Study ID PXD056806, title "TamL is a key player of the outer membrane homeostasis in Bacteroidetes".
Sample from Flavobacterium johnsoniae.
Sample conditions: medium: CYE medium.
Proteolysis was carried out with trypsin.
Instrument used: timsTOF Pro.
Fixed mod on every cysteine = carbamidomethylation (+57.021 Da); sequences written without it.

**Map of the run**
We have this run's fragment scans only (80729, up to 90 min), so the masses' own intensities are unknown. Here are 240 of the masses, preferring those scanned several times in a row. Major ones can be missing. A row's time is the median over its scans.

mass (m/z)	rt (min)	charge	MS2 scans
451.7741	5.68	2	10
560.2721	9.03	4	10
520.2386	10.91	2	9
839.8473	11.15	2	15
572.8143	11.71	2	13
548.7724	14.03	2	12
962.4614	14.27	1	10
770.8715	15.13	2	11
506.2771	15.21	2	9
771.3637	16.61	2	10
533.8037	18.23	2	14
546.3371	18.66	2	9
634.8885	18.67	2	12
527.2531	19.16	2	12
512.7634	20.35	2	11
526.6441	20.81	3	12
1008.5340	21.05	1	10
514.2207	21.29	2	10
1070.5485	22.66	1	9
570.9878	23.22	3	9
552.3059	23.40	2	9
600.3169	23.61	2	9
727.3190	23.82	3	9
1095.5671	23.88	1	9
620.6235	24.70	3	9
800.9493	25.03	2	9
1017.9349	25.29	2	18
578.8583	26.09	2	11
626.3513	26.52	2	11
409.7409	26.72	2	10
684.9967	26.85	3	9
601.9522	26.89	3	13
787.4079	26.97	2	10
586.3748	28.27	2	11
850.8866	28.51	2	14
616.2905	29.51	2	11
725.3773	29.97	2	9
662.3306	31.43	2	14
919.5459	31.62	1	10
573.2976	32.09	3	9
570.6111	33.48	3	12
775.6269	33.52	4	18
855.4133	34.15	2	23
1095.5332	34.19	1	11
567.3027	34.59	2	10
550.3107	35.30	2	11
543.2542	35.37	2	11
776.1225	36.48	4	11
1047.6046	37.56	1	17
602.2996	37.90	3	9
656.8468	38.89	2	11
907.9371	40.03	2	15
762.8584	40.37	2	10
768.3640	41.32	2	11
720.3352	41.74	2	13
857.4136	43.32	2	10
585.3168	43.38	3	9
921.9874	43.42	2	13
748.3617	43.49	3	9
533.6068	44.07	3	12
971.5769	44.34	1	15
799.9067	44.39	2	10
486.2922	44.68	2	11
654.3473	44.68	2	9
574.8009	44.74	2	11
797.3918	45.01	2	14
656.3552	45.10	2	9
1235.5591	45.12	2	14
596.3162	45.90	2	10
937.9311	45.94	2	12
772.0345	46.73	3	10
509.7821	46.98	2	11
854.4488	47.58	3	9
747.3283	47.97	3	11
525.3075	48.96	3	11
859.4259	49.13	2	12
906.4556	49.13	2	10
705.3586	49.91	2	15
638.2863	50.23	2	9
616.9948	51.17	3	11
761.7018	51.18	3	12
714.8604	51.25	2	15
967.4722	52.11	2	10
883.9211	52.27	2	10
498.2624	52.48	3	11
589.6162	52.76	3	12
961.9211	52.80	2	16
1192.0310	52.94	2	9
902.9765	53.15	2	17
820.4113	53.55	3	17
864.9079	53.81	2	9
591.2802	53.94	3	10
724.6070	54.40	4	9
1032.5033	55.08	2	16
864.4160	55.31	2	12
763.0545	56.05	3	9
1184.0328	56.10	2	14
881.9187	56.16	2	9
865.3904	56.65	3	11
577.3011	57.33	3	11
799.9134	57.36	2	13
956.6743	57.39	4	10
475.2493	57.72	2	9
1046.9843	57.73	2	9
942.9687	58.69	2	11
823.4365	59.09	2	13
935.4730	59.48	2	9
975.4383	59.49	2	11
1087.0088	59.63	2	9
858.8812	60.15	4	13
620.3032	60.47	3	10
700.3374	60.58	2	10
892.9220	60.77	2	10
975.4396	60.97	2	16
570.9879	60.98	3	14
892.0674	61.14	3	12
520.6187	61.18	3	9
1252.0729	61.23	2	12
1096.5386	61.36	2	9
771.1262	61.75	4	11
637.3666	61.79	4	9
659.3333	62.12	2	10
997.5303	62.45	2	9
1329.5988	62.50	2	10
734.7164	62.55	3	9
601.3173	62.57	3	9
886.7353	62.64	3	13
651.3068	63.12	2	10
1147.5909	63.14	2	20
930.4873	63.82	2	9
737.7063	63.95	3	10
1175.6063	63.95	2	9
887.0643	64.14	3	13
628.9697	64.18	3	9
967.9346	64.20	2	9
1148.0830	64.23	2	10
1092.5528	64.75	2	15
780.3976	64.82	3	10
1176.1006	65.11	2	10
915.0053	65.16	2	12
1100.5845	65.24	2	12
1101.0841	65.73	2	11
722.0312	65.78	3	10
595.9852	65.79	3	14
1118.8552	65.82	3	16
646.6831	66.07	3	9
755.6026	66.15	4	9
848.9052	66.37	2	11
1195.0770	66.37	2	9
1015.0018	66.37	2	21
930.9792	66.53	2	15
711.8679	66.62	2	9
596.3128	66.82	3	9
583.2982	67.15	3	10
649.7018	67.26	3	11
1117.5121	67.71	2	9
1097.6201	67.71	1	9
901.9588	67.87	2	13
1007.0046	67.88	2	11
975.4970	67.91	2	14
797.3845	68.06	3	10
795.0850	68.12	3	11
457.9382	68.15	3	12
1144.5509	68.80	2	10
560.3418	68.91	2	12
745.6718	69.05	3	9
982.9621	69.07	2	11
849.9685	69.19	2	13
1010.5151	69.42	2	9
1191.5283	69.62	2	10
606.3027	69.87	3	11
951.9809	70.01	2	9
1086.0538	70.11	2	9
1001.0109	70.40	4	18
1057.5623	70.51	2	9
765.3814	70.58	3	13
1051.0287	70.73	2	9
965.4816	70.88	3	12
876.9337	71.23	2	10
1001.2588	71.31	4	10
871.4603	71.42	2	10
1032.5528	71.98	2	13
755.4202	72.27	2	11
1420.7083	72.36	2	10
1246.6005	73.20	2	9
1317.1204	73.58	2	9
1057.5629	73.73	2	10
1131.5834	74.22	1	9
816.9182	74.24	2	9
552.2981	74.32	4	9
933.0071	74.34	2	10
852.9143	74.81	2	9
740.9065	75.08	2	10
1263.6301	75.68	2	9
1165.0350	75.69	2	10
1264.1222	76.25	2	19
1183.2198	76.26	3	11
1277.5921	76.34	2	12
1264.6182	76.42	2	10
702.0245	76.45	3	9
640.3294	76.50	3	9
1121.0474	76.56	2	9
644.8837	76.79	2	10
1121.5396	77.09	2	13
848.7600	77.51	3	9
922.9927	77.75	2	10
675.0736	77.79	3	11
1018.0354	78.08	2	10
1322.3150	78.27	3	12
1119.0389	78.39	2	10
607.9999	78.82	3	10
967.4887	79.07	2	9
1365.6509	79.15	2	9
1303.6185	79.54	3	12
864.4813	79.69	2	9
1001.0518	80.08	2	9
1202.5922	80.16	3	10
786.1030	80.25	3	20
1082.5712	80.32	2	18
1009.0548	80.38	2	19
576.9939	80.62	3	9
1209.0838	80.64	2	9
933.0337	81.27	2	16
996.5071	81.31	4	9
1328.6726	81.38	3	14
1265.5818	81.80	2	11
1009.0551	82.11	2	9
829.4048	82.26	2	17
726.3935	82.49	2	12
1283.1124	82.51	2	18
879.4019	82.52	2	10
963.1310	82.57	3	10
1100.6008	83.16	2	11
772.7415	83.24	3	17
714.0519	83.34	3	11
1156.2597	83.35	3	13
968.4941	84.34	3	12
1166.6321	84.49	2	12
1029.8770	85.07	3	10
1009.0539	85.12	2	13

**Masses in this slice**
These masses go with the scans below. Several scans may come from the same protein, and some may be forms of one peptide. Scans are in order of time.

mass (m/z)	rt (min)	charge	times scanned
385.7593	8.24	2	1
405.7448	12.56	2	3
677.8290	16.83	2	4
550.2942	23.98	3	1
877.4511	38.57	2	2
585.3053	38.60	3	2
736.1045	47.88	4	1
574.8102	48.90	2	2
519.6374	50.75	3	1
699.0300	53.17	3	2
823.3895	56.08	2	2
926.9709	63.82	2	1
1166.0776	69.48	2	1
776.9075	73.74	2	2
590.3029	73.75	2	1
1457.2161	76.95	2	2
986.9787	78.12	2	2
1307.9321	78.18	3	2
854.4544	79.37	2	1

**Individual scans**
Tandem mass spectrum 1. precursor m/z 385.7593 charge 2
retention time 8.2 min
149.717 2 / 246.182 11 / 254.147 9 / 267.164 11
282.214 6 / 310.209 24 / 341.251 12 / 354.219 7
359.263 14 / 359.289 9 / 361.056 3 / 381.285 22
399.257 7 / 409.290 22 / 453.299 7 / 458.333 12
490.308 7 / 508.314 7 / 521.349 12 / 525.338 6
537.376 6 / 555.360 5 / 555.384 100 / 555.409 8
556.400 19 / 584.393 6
Best match: SKPVIVK
Confidence: 99%
Fragment annotation:
246.18,y2
310.21,int PVI
341.25,y3-H2O
359.26,y3
458.33,y4
508.31,b5-NH3
525.34,b5
555.38,y5

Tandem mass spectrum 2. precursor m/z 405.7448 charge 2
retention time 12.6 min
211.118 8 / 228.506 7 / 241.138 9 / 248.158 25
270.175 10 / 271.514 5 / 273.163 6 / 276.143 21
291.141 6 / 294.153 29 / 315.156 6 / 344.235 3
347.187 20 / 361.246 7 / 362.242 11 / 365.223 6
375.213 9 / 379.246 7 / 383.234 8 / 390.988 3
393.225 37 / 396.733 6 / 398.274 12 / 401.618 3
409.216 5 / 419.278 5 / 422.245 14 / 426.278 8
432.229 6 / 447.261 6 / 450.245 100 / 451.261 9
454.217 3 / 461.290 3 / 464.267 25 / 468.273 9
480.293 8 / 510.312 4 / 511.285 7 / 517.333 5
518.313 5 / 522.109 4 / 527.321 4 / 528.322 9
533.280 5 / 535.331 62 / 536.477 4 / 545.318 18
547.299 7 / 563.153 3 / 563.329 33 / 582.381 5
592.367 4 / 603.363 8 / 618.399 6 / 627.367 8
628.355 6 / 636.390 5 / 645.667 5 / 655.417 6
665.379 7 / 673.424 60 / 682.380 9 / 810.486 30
Best match: HGVVGLTK
Confidence: 99%
Fragment annotation:
248.16,y2
273.16,b6-H2O++
276.14,b3-H2O
294.15,b3
361.25,y3
375.21,b4-H2O
393.23,b4
396.73,parent-H2O++
432.23,b5-H2O
450.25,b5
517.33,y5
535.33,a6
545.32,b6-H2O
563.33,b6
655.42,y7-H2O
673.42,y7
810.49,parent

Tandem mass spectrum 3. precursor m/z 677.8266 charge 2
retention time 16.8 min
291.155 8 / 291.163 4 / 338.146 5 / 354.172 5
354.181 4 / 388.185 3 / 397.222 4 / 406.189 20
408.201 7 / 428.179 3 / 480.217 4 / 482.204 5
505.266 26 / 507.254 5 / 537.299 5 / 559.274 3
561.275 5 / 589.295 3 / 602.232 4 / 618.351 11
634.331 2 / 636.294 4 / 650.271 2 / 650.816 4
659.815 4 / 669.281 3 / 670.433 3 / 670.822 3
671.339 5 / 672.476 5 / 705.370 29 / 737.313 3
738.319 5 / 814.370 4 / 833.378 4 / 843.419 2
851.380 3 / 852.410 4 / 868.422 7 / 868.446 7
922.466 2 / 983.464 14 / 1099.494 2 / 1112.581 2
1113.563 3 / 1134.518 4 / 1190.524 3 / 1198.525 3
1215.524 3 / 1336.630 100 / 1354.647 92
Best match: ENKDYSIVDGSK
Confidence: 99%
Fragment annotation:
291.16,y3
354.18,b3-H2O
388.19,y4-H2O
406.19,y4
505.27,y5
618.35,y6
650.27,b5
705.37,y7
737.31,b6
833.38,b7-NH3
868.45,y8
983.46,y9
1190.52,b11-H2O
1354.65,parent

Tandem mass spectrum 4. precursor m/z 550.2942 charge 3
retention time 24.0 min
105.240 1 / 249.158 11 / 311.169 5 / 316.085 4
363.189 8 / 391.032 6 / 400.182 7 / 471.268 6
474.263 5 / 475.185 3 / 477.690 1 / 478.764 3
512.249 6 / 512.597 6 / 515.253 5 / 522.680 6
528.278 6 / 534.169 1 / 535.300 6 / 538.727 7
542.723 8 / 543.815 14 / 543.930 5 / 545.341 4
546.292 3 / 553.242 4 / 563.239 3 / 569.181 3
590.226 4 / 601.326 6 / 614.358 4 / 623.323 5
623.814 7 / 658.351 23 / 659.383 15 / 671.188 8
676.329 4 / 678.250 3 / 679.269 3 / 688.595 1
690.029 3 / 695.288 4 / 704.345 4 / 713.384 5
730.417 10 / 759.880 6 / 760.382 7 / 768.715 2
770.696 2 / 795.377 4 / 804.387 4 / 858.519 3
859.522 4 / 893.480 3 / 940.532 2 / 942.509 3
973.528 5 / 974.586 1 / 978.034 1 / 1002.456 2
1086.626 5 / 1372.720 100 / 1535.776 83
Best match: IYGNDIDKANELRK
Confidence: 99%
Fragment annotation:
249.16,a2
400.18,int GNDI
478.76,y8-NH3++
512.60,y13+++
535.30,y9-NH3++
543.82,y9++
545.34,y4
563.24,b5
601.33,y10++
658.35,y11++
659.38,y5
676.33,b6
713.38,y6-NH3
730.42,y6
759.88,y13-NH3++
760.38,y13-NH3++ isotope
858.52,y7
859.52,y7 isotope
973.53,y8
1086.63,y9
1372.72,y12
1535.78,y13

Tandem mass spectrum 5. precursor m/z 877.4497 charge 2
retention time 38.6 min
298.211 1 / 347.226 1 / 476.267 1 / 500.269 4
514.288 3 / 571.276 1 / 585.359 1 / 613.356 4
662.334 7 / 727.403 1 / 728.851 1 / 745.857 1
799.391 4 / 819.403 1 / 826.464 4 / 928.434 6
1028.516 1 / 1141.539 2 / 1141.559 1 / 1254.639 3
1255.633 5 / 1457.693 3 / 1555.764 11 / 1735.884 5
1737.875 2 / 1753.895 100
Best match: VVVSDINVEHGEETVK
Confidence: 99%
Fragment annotation:
298.21,b3
347.23,y3
476.27,y4
500.27,b5
571.28,y10++
585.36,a6
613.36,b6
662.33,y6
727.40,b7
728.85,y13++
745.86,b14-H2O++
799.39,y7
819.40,y15-NH3++
826.46,b8
928.43,y8
1141.54,y10
1254.64,y11
1555.76,y14
1753.90,parent

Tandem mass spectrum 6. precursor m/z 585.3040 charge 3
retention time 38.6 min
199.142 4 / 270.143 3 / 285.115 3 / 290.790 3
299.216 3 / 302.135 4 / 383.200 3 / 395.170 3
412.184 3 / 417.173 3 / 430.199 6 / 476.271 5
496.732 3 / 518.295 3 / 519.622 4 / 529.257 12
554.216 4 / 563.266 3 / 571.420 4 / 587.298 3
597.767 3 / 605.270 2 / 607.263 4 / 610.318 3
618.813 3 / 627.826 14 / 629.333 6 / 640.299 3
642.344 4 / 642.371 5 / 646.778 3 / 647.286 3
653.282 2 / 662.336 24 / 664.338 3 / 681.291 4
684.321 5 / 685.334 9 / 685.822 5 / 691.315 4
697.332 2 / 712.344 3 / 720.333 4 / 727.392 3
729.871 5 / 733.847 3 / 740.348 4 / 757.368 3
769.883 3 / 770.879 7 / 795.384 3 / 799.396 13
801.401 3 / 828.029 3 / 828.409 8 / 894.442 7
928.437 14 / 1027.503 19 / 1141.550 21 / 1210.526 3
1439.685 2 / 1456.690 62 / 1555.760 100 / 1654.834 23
The same neutral mass as scan 5, in a different charge state and at about the same time. The peaks in common include that scan's b7, y4, y6, y7, y8, y10 and y14.
Best match: VVVSDINVEHGEETVK
Confidence: 99%
Fragment annotation:
199.14,b2
302.14,int VSD
476.27,y4
587.30,y5-H2O
618.81,y11-H2O++
627.83,y11++
662.34,y6
685.33,y12++
720.33,y13-NH3++
727.39,b7
799.40,y7
928.44,y8
1027.50,y9
1141.55,y10
1456.69,y13
1555.76,y14
1654.83,y15

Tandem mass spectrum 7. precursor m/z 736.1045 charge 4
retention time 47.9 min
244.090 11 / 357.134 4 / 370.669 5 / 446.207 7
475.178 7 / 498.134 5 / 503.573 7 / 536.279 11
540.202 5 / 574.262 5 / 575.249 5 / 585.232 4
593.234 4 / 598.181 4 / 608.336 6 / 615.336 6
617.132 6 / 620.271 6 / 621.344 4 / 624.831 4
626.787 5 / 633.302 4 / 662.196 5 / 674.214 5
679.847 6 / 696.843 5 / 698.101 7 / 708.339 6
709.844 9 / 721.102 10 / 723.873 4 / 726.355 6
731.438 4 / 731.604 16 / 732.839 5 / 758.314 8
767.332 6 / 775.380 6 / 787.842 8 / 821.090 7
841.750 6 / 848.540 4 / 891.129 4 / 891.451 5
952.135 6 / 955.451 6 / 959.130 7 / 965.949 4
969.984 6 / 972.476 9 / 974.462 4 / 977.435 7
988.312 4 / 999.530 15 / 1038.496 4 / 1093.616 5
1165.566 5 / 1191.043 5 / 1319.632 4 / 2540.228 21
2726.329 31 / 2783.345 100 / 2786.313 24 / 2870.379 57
Best match: ASGGEAFFVKGDSSSASDNKHMVEVAVSK
Confidence: 90%
Fragment annotation:
615.34,y6-NH3
620.27,b7
621.34,y11++
731.44,y7
731.60,parent-H2O++++
767.33,b8
965.95,y19-NH3++
974.46,y19++
999.53,y9
1038.50,y20++
2540.23,y24
2726.33,y26
2783.35,y27
2870.38,y28

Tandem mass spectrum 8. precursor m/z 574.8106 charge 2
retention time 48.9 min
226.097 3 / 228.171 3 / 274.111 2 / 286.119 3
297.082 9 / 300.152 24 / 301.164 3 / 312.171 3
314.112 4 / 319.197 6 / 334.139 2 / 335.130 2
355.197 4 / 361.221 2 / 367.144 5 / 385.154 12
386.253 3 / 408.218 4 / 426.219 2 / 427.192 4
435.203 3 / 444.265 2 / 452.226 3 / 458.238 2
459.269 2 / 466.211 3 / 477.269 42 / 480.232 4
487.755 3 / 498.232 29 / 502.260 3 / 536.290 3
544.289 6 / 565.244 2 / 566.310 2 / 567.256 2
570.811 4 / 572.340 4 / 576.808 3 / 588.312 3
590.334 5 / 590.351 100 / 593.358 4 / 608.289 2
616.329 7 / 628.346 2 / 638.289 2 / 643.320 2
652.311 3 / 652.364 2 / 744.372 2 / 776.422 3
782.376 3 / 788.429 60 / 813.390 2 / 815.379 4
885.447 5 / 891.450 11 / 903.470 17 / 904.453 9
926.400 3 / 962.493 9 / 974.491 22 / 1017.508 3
Best match: no confident match

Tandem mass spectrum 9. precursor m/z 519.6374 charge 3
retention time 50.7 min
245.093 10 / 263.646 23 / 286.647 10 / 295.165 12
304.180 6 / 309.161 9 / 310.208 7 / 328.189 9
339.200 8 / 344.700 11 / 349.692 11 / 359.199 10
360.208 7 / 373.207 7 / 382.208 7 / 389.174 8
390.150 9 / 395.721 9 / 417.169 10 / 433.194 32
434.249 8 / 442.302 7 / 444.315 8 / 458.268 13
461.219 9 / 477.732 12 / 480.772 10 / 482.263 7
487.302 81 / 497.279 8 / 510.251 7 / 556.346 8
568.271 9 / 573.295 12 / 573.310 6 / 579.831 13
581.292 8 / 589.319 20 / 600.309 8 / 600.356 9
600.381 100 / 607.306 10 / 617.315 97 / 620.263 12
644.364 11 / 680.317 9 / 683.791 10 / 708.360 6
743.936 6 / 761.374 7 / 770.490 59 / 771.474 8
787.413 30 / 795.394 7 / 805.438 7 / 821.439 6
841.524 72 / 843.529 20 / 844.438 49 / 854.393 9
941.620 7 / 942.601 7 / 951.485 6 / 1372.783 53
Best match: ALHGTHVAGIIAQIR
Confidence: 99%
Fragment annotation:
304.18,b3-H2O
309.16,b6++
349.69,b7-H2O++
433.19,int HGTH
487.30,y4
589.32,a6
600.38,y5
617.32,b6
770.49,y7
787.41,b8
841.52,y8
844.44,b9
1372.78,y13

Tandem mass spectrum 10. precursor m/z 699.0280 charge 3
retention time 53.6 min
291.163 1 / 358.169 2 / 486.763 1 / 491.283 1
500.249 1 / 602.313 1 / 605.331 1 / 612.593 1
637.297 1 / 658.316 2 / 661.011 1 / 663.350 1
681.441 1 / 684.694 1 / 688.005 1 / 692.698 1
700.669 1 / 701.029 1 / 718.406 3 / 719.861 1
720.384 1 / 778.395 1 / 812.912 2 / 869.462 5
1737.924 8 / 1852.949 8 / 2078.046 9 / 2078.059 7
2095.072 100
Best match: NKDIADTKETNFLNSLSGK
Confidence: 90%
Fragment annotation:
291.16,y3
358.17,b3
491.28,y5
605.33,y6
661.01,y18+++
718.41,y7
812.91,y15++
869.46,y16++
1737.92,y16
1852.95,y17
2095.07,parent

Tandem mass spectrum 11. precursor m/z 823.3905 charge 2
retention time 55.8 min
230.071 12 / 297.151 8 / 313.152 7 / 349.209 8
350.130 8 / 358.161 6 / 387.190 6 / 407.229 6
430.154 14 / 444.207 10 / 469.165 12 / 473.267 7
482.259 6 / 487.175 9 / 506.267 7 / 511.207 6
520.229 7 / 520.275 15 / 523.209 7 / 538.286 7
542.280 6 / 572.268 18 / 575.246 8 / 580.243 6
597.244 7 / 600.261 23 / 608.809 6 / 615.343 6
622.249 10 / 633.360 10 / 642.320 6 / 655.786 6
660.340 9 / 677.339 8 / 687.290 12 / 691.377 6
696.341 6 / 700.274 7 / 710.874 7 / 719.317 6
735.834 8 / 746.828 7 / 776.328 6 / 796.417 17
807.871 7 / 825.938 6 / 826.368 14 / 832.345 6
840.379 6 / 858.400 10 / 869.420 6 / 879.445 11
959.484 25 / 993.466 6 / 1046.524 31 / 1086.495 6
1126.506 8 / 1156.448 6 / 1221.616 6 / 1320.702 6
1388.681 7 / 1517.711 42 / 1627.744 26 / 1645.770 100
Best match: GAEN(deam)GGLSYYLNGTTK
Confidence: 95%
Fragment annotation:
349.21,y3
430.15,b5
469.17,b6-H2O
487.18,b6
520.28,y5
572.27,a7
600.26,b7
608.81,y11++
615.34,y6-H2O
633.36,y6
687.29,b8
796.42,y7
832.35,b9-H2O
959.48,y8
1046.52,y9
1126.51,b11
1388.68,y13
1517.71,y14
1645.77,parent

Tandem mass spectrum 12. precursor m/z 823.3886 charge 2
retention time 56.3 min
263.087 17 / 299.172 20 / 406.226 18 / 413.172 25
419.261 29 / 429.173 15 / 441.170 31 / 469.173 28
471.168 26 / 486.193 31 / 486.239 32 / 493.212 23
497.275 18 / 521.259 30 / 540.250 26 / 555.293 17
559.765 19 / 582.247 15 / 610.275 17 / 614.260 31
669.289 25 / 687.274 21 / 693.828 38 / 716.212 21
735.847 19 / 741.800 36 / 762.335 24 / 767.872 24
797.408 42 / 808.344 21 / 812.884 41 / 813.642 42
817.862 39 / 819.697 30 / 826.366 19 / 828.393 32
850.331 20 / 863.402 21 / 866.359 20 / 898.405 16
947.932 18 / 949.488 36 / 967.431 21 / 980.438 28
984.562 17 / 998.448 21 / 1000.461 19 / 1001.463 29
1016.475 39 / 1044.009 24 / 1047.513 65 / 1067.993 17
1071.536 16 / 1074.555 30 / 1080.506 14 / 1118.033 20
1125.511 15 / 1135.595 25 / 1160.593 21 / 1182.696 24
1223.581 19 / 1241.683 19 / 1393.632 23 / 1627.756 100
Best match: GAENGGLSYYLDGTTK
Confidence: 90%
Fragment annotation:
406.23,y4
429.17,b5
469.17,b6-NH3
486.19,b6
521.26,y5
582.25,b7-NH3
669.29,b8-NH3
797.41,y7
1047.51,y9
1125.51,b11
1160.59,y10

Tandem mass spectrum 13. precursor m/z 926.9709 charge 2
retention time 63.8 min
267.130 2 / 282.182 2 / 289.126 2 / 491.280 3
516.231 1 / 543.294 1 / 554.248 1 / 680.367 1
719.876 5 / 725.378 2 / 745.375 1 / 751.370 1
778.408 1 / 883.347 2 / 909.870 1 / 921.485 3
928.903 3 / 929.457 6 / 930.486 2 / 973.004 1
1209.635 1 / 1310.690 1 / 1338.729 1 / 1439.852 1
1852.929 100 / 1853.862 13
Best match: DIADTKETNFLNSLSGK
Confidence: 90%
Fragment annotation:
491.28,y5
516.23,b5
719.88,y13++
1209.64,y11
1852.93,parent

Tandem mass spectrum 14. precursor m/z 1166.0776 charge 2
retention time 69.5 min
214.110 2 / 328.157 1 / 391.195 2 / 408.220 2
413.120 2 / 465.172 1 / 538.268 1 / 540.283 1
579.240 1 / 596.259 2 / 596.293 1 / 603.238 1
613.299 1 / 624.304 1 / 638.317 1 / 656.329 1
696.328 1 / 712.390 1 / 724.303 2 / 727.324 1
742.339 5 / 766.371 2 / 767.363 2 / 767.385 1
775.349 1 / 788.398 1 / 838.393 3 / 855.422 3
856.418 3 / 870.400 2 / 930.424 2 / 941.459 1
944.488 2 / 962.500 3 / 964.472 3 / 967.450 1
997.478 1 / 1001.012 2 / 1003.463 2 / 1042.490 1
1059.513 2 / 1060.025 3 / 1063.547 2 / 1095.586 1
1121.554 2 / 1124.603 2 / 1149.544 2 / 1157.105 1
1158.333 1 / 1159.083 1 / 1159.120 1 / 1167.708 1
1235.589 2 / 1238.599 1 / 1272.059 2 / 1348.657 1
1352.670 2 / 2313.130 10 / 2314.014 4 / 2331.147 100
Best match: VNNN(deam)GIEIQLDGTPVQTENFK
Confidence: 90%
Fragment annotation:
328.16,b3
391.20,y3-NH3
408.22,y3
596.26,b6-NH3
613.30,b6
638.32,y5
742.34,b7
766.37,y6
838.39,b8-NH3
855.42,b8
944.49,y8-H2O
962.50,y8
1059.51,y19++
1063.55,y9
1235.59,y11
1348.66,y12
2331.15,parent

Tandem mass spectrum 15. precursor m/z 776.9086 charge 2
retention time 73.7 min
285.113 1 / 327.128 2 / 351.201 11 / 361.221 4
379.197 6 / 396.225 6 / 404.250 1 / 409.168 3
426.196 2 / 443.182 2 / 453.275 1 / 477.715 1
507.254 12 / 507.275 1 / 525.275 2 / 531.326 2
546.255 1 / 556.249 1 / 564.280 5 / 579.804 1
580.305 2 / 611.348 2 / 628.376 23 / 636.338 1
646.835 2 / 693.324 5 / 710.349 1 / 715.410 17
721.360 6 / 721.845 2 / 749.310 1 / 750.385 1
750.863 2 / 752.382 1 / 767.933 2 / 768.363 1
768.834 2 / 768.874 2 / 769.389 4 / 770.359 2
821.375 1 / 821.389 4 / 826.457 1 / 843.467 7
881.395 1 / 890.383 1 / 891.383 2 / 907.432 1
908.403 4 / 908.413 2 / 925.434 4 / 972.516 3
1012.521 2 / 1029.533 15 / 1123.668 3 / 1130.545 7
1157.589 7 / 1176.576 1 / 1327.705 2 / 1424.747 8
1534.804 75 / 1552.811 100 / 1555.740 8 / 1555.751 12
Best match: YGNVIYTNPDRIK
Confidence: 90%
Fragment annotation:
531.33,y4
611.35,y5-NH3
628.38,y5
693.32,b6-NH3
710.35,b6
843.47,y7
907.43,b8-H2O
908.41,b8-NH3
925.43,b8
1552.81,parent

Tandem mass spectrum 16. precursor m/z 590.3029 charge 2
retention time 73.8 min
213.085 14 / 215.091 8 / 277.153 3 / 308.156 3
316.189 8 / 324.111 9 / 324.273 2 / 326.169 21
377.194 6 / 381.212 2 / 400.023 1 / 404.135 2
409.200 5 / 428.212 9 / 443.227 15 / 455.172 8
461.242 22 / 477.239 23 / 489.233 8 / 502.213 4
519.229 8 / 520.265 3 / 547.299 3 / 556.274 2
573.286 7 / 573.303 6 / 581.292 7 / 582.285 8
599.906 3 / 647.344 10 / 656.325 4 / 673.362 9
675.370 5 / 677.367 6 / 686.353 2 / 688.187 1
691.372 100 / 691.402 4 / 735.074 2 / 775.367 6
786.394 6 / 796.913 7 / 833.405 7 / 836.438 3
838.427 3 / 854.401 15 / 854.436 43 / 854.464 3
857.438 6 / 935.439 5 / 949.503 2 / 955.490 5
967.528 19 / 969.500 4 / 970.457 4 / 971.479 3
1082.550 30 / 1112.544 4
Best match: PDLYTLTNSR
Confidence: 99%
Fragment annotation:
213.09,b2
277.15,int LY
308.16,b3-H2O
316.19,int TLT
326.17,b3
461.24,a4
477.24,y4
489.23,b4
573.30,y5-NH3
581.29,parent-H2O++
673.36,y6-H2O
691.37,y6
786.39,b7-H2O
836.44,y7-H2O
854.44,y7
949.50,y8-H2O
967.53,y8
1082.55,y9

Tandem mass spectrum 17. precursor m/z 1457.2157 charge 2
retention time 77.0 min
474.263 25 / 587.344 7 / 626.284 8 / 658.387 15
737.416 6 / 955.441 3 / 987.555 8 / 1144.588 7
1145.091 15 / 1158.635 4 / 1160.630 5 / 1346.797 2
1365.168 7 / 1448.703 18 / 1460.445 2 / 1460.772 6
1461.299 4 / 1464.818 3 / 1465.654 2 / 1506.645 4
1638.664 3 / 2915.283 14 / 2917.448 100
Best match: DAPNIDPETAFNTGNAQGLESLALPTTR
Confidence: 60%
Fragment annotation:
474.26,y4
587.34,y5
626.28,b6
658.39,y6
987.56,y9
1144.59,y22++
1145.09,y22++ isotope
1448.70,parent-NH3++

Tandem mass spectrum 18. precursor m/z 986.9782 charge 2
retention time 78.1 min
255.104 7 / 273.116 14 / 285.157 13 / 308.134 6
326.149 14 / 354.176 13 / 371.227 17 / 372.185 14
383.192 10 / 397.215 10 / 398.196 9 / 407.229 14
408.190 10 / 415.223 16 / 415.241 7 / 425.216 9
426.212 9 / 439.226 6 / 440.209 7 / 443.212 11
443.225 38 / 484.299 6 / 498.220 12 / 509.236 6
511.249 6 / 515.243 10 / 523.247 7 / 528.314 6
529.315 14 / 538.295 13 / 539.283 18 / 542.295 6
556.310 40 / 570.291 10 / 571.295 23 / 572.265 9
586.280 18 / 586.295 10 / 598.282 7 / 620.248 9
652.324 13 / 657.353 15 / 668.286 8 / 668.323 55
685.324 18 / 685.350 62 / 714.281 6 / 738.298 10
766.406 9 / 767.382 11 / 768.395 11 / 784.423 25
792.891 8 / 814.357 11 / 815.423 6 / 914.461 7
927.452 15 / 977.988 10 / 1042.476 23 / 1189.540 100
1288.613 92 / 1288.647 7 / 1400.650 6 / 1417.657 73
Best match: VANSALEVFDLEDYYPK
Confidence: 99%
Fragment annotation:
285.16,b3
354.18,b4-H2O
372.19,b4
407.23,y3
425.22,b5-H2O
443.23,b5
528.31,a6
538.30,b6-H2O
539.28,b6-NH3
556.31,b6
570.29,y4
586.28,y9-H2O++
668.29,y5-NH3
668.32,b7-NH3
685.32,y5
685.35,b7
766.41,b8-H2O
784.42,b8
792.89,y13-NH3++
814.36,y6
914.46,b9-NH3
927.45,y7
977.99,parent-H2O++
1042.48,y8
1189.54,y9
1288.61,y10
1288.65,b12
1417.66,y11

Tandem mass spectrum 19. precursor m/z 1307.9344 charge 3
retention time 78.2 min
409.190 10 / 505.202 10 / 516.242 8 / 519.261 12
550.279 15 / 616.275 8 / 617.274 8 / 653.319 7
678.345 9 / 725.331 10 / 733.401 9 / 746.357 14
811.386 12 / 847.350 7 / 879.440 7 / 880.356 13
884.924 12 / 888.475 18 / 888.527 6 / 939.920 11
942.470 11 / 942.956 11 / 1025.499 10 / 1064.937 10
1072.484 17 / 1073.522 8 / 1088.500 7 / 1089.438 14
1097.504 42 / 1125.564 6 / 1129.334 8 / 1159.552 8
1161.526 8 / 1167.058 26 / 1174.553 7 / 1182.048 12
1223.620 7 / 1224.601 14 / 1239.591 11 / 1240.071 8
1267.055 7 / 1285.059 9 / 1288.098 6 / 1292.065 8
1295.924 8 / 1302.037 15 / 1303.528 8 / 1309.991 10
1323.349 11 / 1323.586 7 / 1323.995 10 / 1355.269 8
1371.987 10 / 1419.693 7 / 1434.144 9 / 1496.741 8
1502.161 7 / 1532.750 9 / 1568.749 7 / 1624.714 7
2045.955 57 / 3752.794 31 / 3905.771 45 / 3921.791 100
Best match: GGWSEVGNDADPYQLSTVYNFQTAFDGNPIQTSSQK
Confidence: 90%
Fragment annotation:
550.28,y5
616.28,b6
678.35,y6
811.39,y15++
884.92,y16++
888.48,y8
1167.06,y21++
1174.55,y11
1223.62,y22++
2045.96,y18
3921.79,parent

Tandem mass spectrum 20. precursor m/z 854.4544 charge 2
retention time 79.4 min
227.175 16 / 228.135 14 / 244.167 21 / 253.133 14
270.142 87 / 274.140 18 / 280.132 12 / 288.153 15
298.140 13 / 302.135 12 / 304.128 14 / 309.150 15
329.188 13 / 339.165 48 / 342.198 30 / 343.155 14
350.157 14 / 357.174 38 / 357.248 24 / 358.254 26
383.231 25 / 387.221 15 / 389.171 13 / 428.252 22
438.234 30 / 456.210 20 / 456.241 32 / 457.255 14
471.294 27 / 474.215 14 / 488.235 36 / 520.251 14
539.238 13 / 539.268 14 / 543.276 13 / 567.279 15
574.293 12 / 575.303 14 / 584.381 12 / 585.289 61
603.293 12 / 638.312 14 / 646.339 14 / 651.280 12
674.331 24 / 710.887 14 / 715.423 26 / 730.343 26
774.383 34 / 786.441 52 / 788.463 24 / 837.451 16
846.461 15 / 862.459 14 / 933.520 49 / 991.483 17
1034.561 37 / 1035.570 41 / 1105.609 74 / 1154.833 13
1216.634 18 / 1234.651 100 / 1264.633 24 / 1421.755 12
Best match: SLSSVEATFAMLNLPK
Confidence: 99%
Fragment annotation:
228.14,int LN
244.17,y2
270.14,b3-H2O
274.14,int SSV
288.15,b3
302.14,int EAT
357.17,b4-H2O
357.25,y3
387.22,int LSSV
456.24,b5-H2O
471.29,y4
575.30,a6
584.38,y5
585.29,b6-H2O
603.29,b6
646.34,a7
674.33,b7
710.89,y13++
715.42,y6
786.44,y7
933.52,y8
1034.56,y9
1035.57,y9 isotope
1105.61,y10
1216.63,y11-H2O
1234.65,y11

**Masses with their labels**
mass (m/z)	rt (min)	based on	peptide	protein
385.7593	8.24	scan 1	SKPVIVK	DUF2480 family protein (A0A1M5HAC3)
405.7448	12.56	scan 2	HGVVGLTK	Short-chain dehydrogenase/reductase SDR (A5FNW1)
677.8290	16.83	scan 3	ENKDYSIVDGSK	Putative tail fiber protein gp53-like C-terminal domain-containing protein (A5FI81)
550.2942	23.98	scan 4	IYGNDIDKANELRK	D-lactate dehydrogenase (Cytochrome) (A5FI06)
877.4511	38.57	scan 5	VVVSDINVEHGEETVK	Short-chain dehydrogenase/reductase SDR (A5FNW1)
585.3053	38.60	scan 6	VVVSDINVEHGEETVK	Short-chain dehydrogenase/reductase SDR (A5FNW1)
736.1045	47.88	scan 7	ASGGEAFFVKGDSSSASDNKHMVEVAVSK	Short-chain dehydrogenase/reductase SDR (A5FNW1)
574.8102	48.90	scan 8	not assigned	-
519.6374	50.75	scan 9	ALHGTHVAGIIAQIR	Peptidase families S8 and S53, subtilisin, kexin, sedolisin (A5FKP7)
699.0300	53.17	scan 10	NKDIADTKETNFLNSLSGK	SusC-like TonB-dependent receptor (A5FBC3)
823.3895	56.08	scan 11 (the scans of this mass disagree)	GAEN(deam)GGLSYYLNGTTK	SusC-like TonB-dependent receptor (A5FBC3)
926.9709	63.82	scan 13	DIADTKETNFLNSLSGK	SusC-like TonB-dependent receptor (A5FBC3)
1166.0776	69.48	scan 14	VNNN(deam)GIEIQLDGTPVQTENFK	SusC-like TonB-dependent receptor (A5FBC3)
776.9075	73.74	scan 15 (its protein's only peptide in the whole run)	YGNVIYTNPDRIK	Adenylate kinase and related kinase-like protein (A5FEV5) (rests on one peptide)
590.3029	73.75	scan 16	PDLYTLTNSR	SusC-like TonB-dependent receptor (A5FBC3)
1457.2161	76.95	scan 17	DAPNIDPETAFNTGNAQGLESLALPTTR (uncertain)	SusC-like TonB-dependent receptor (A5FBC3), if the peptide is right
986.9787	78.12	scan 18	VANSALEVFDLEDYYPK	DUF2480 family protein (A0A1M5HAC3)
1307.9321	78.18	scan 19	GGWSEVGNDADPYQLSTVYNFQTAFDGNPIQTSSQK	SusC-like TonB-dependent receptor (A5FBC3)
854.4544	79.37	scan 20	SLSSVEATFAMLNLPK	D-lactate dehydrogenase (Cytochrome) (A5FI06)

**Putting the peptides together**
- Scans 1 and 18: 2 peptides of DUF2480 family protein (SAMN05444388_101768, A0A1M5HAC3). These scans cover residues 8-24 and 120-126 of its 169 residues.
- Scans 2, 5, 6 and 7: 3 peptides of Short-chain dehydrogenase/reductase SDR (Fjoh_0075, A5FNW1). These scans cover residues 33-48, 52-80 and 161-168 of its 250 residues.
- Scans 4 and 20: 2 peptides of D-lactate dehydrogenase (Cytochrome) (Fjoh_2129, A5FI06). These scans cover residues 374-387 and 873-888 of its 968 residues.
- Scans 10, 11, 12, 13, 14, 16 and 19: 7 peptides of SusC-like TonB-dependent receptor (Fjoh_4500, A5FBC3). These scans cover residues 136-154, 571-580, 659-694, 757-777 and 910-925 of its 1058 residues. 1 of the peptides could also come from a close relative. Scan 17 may belong here too.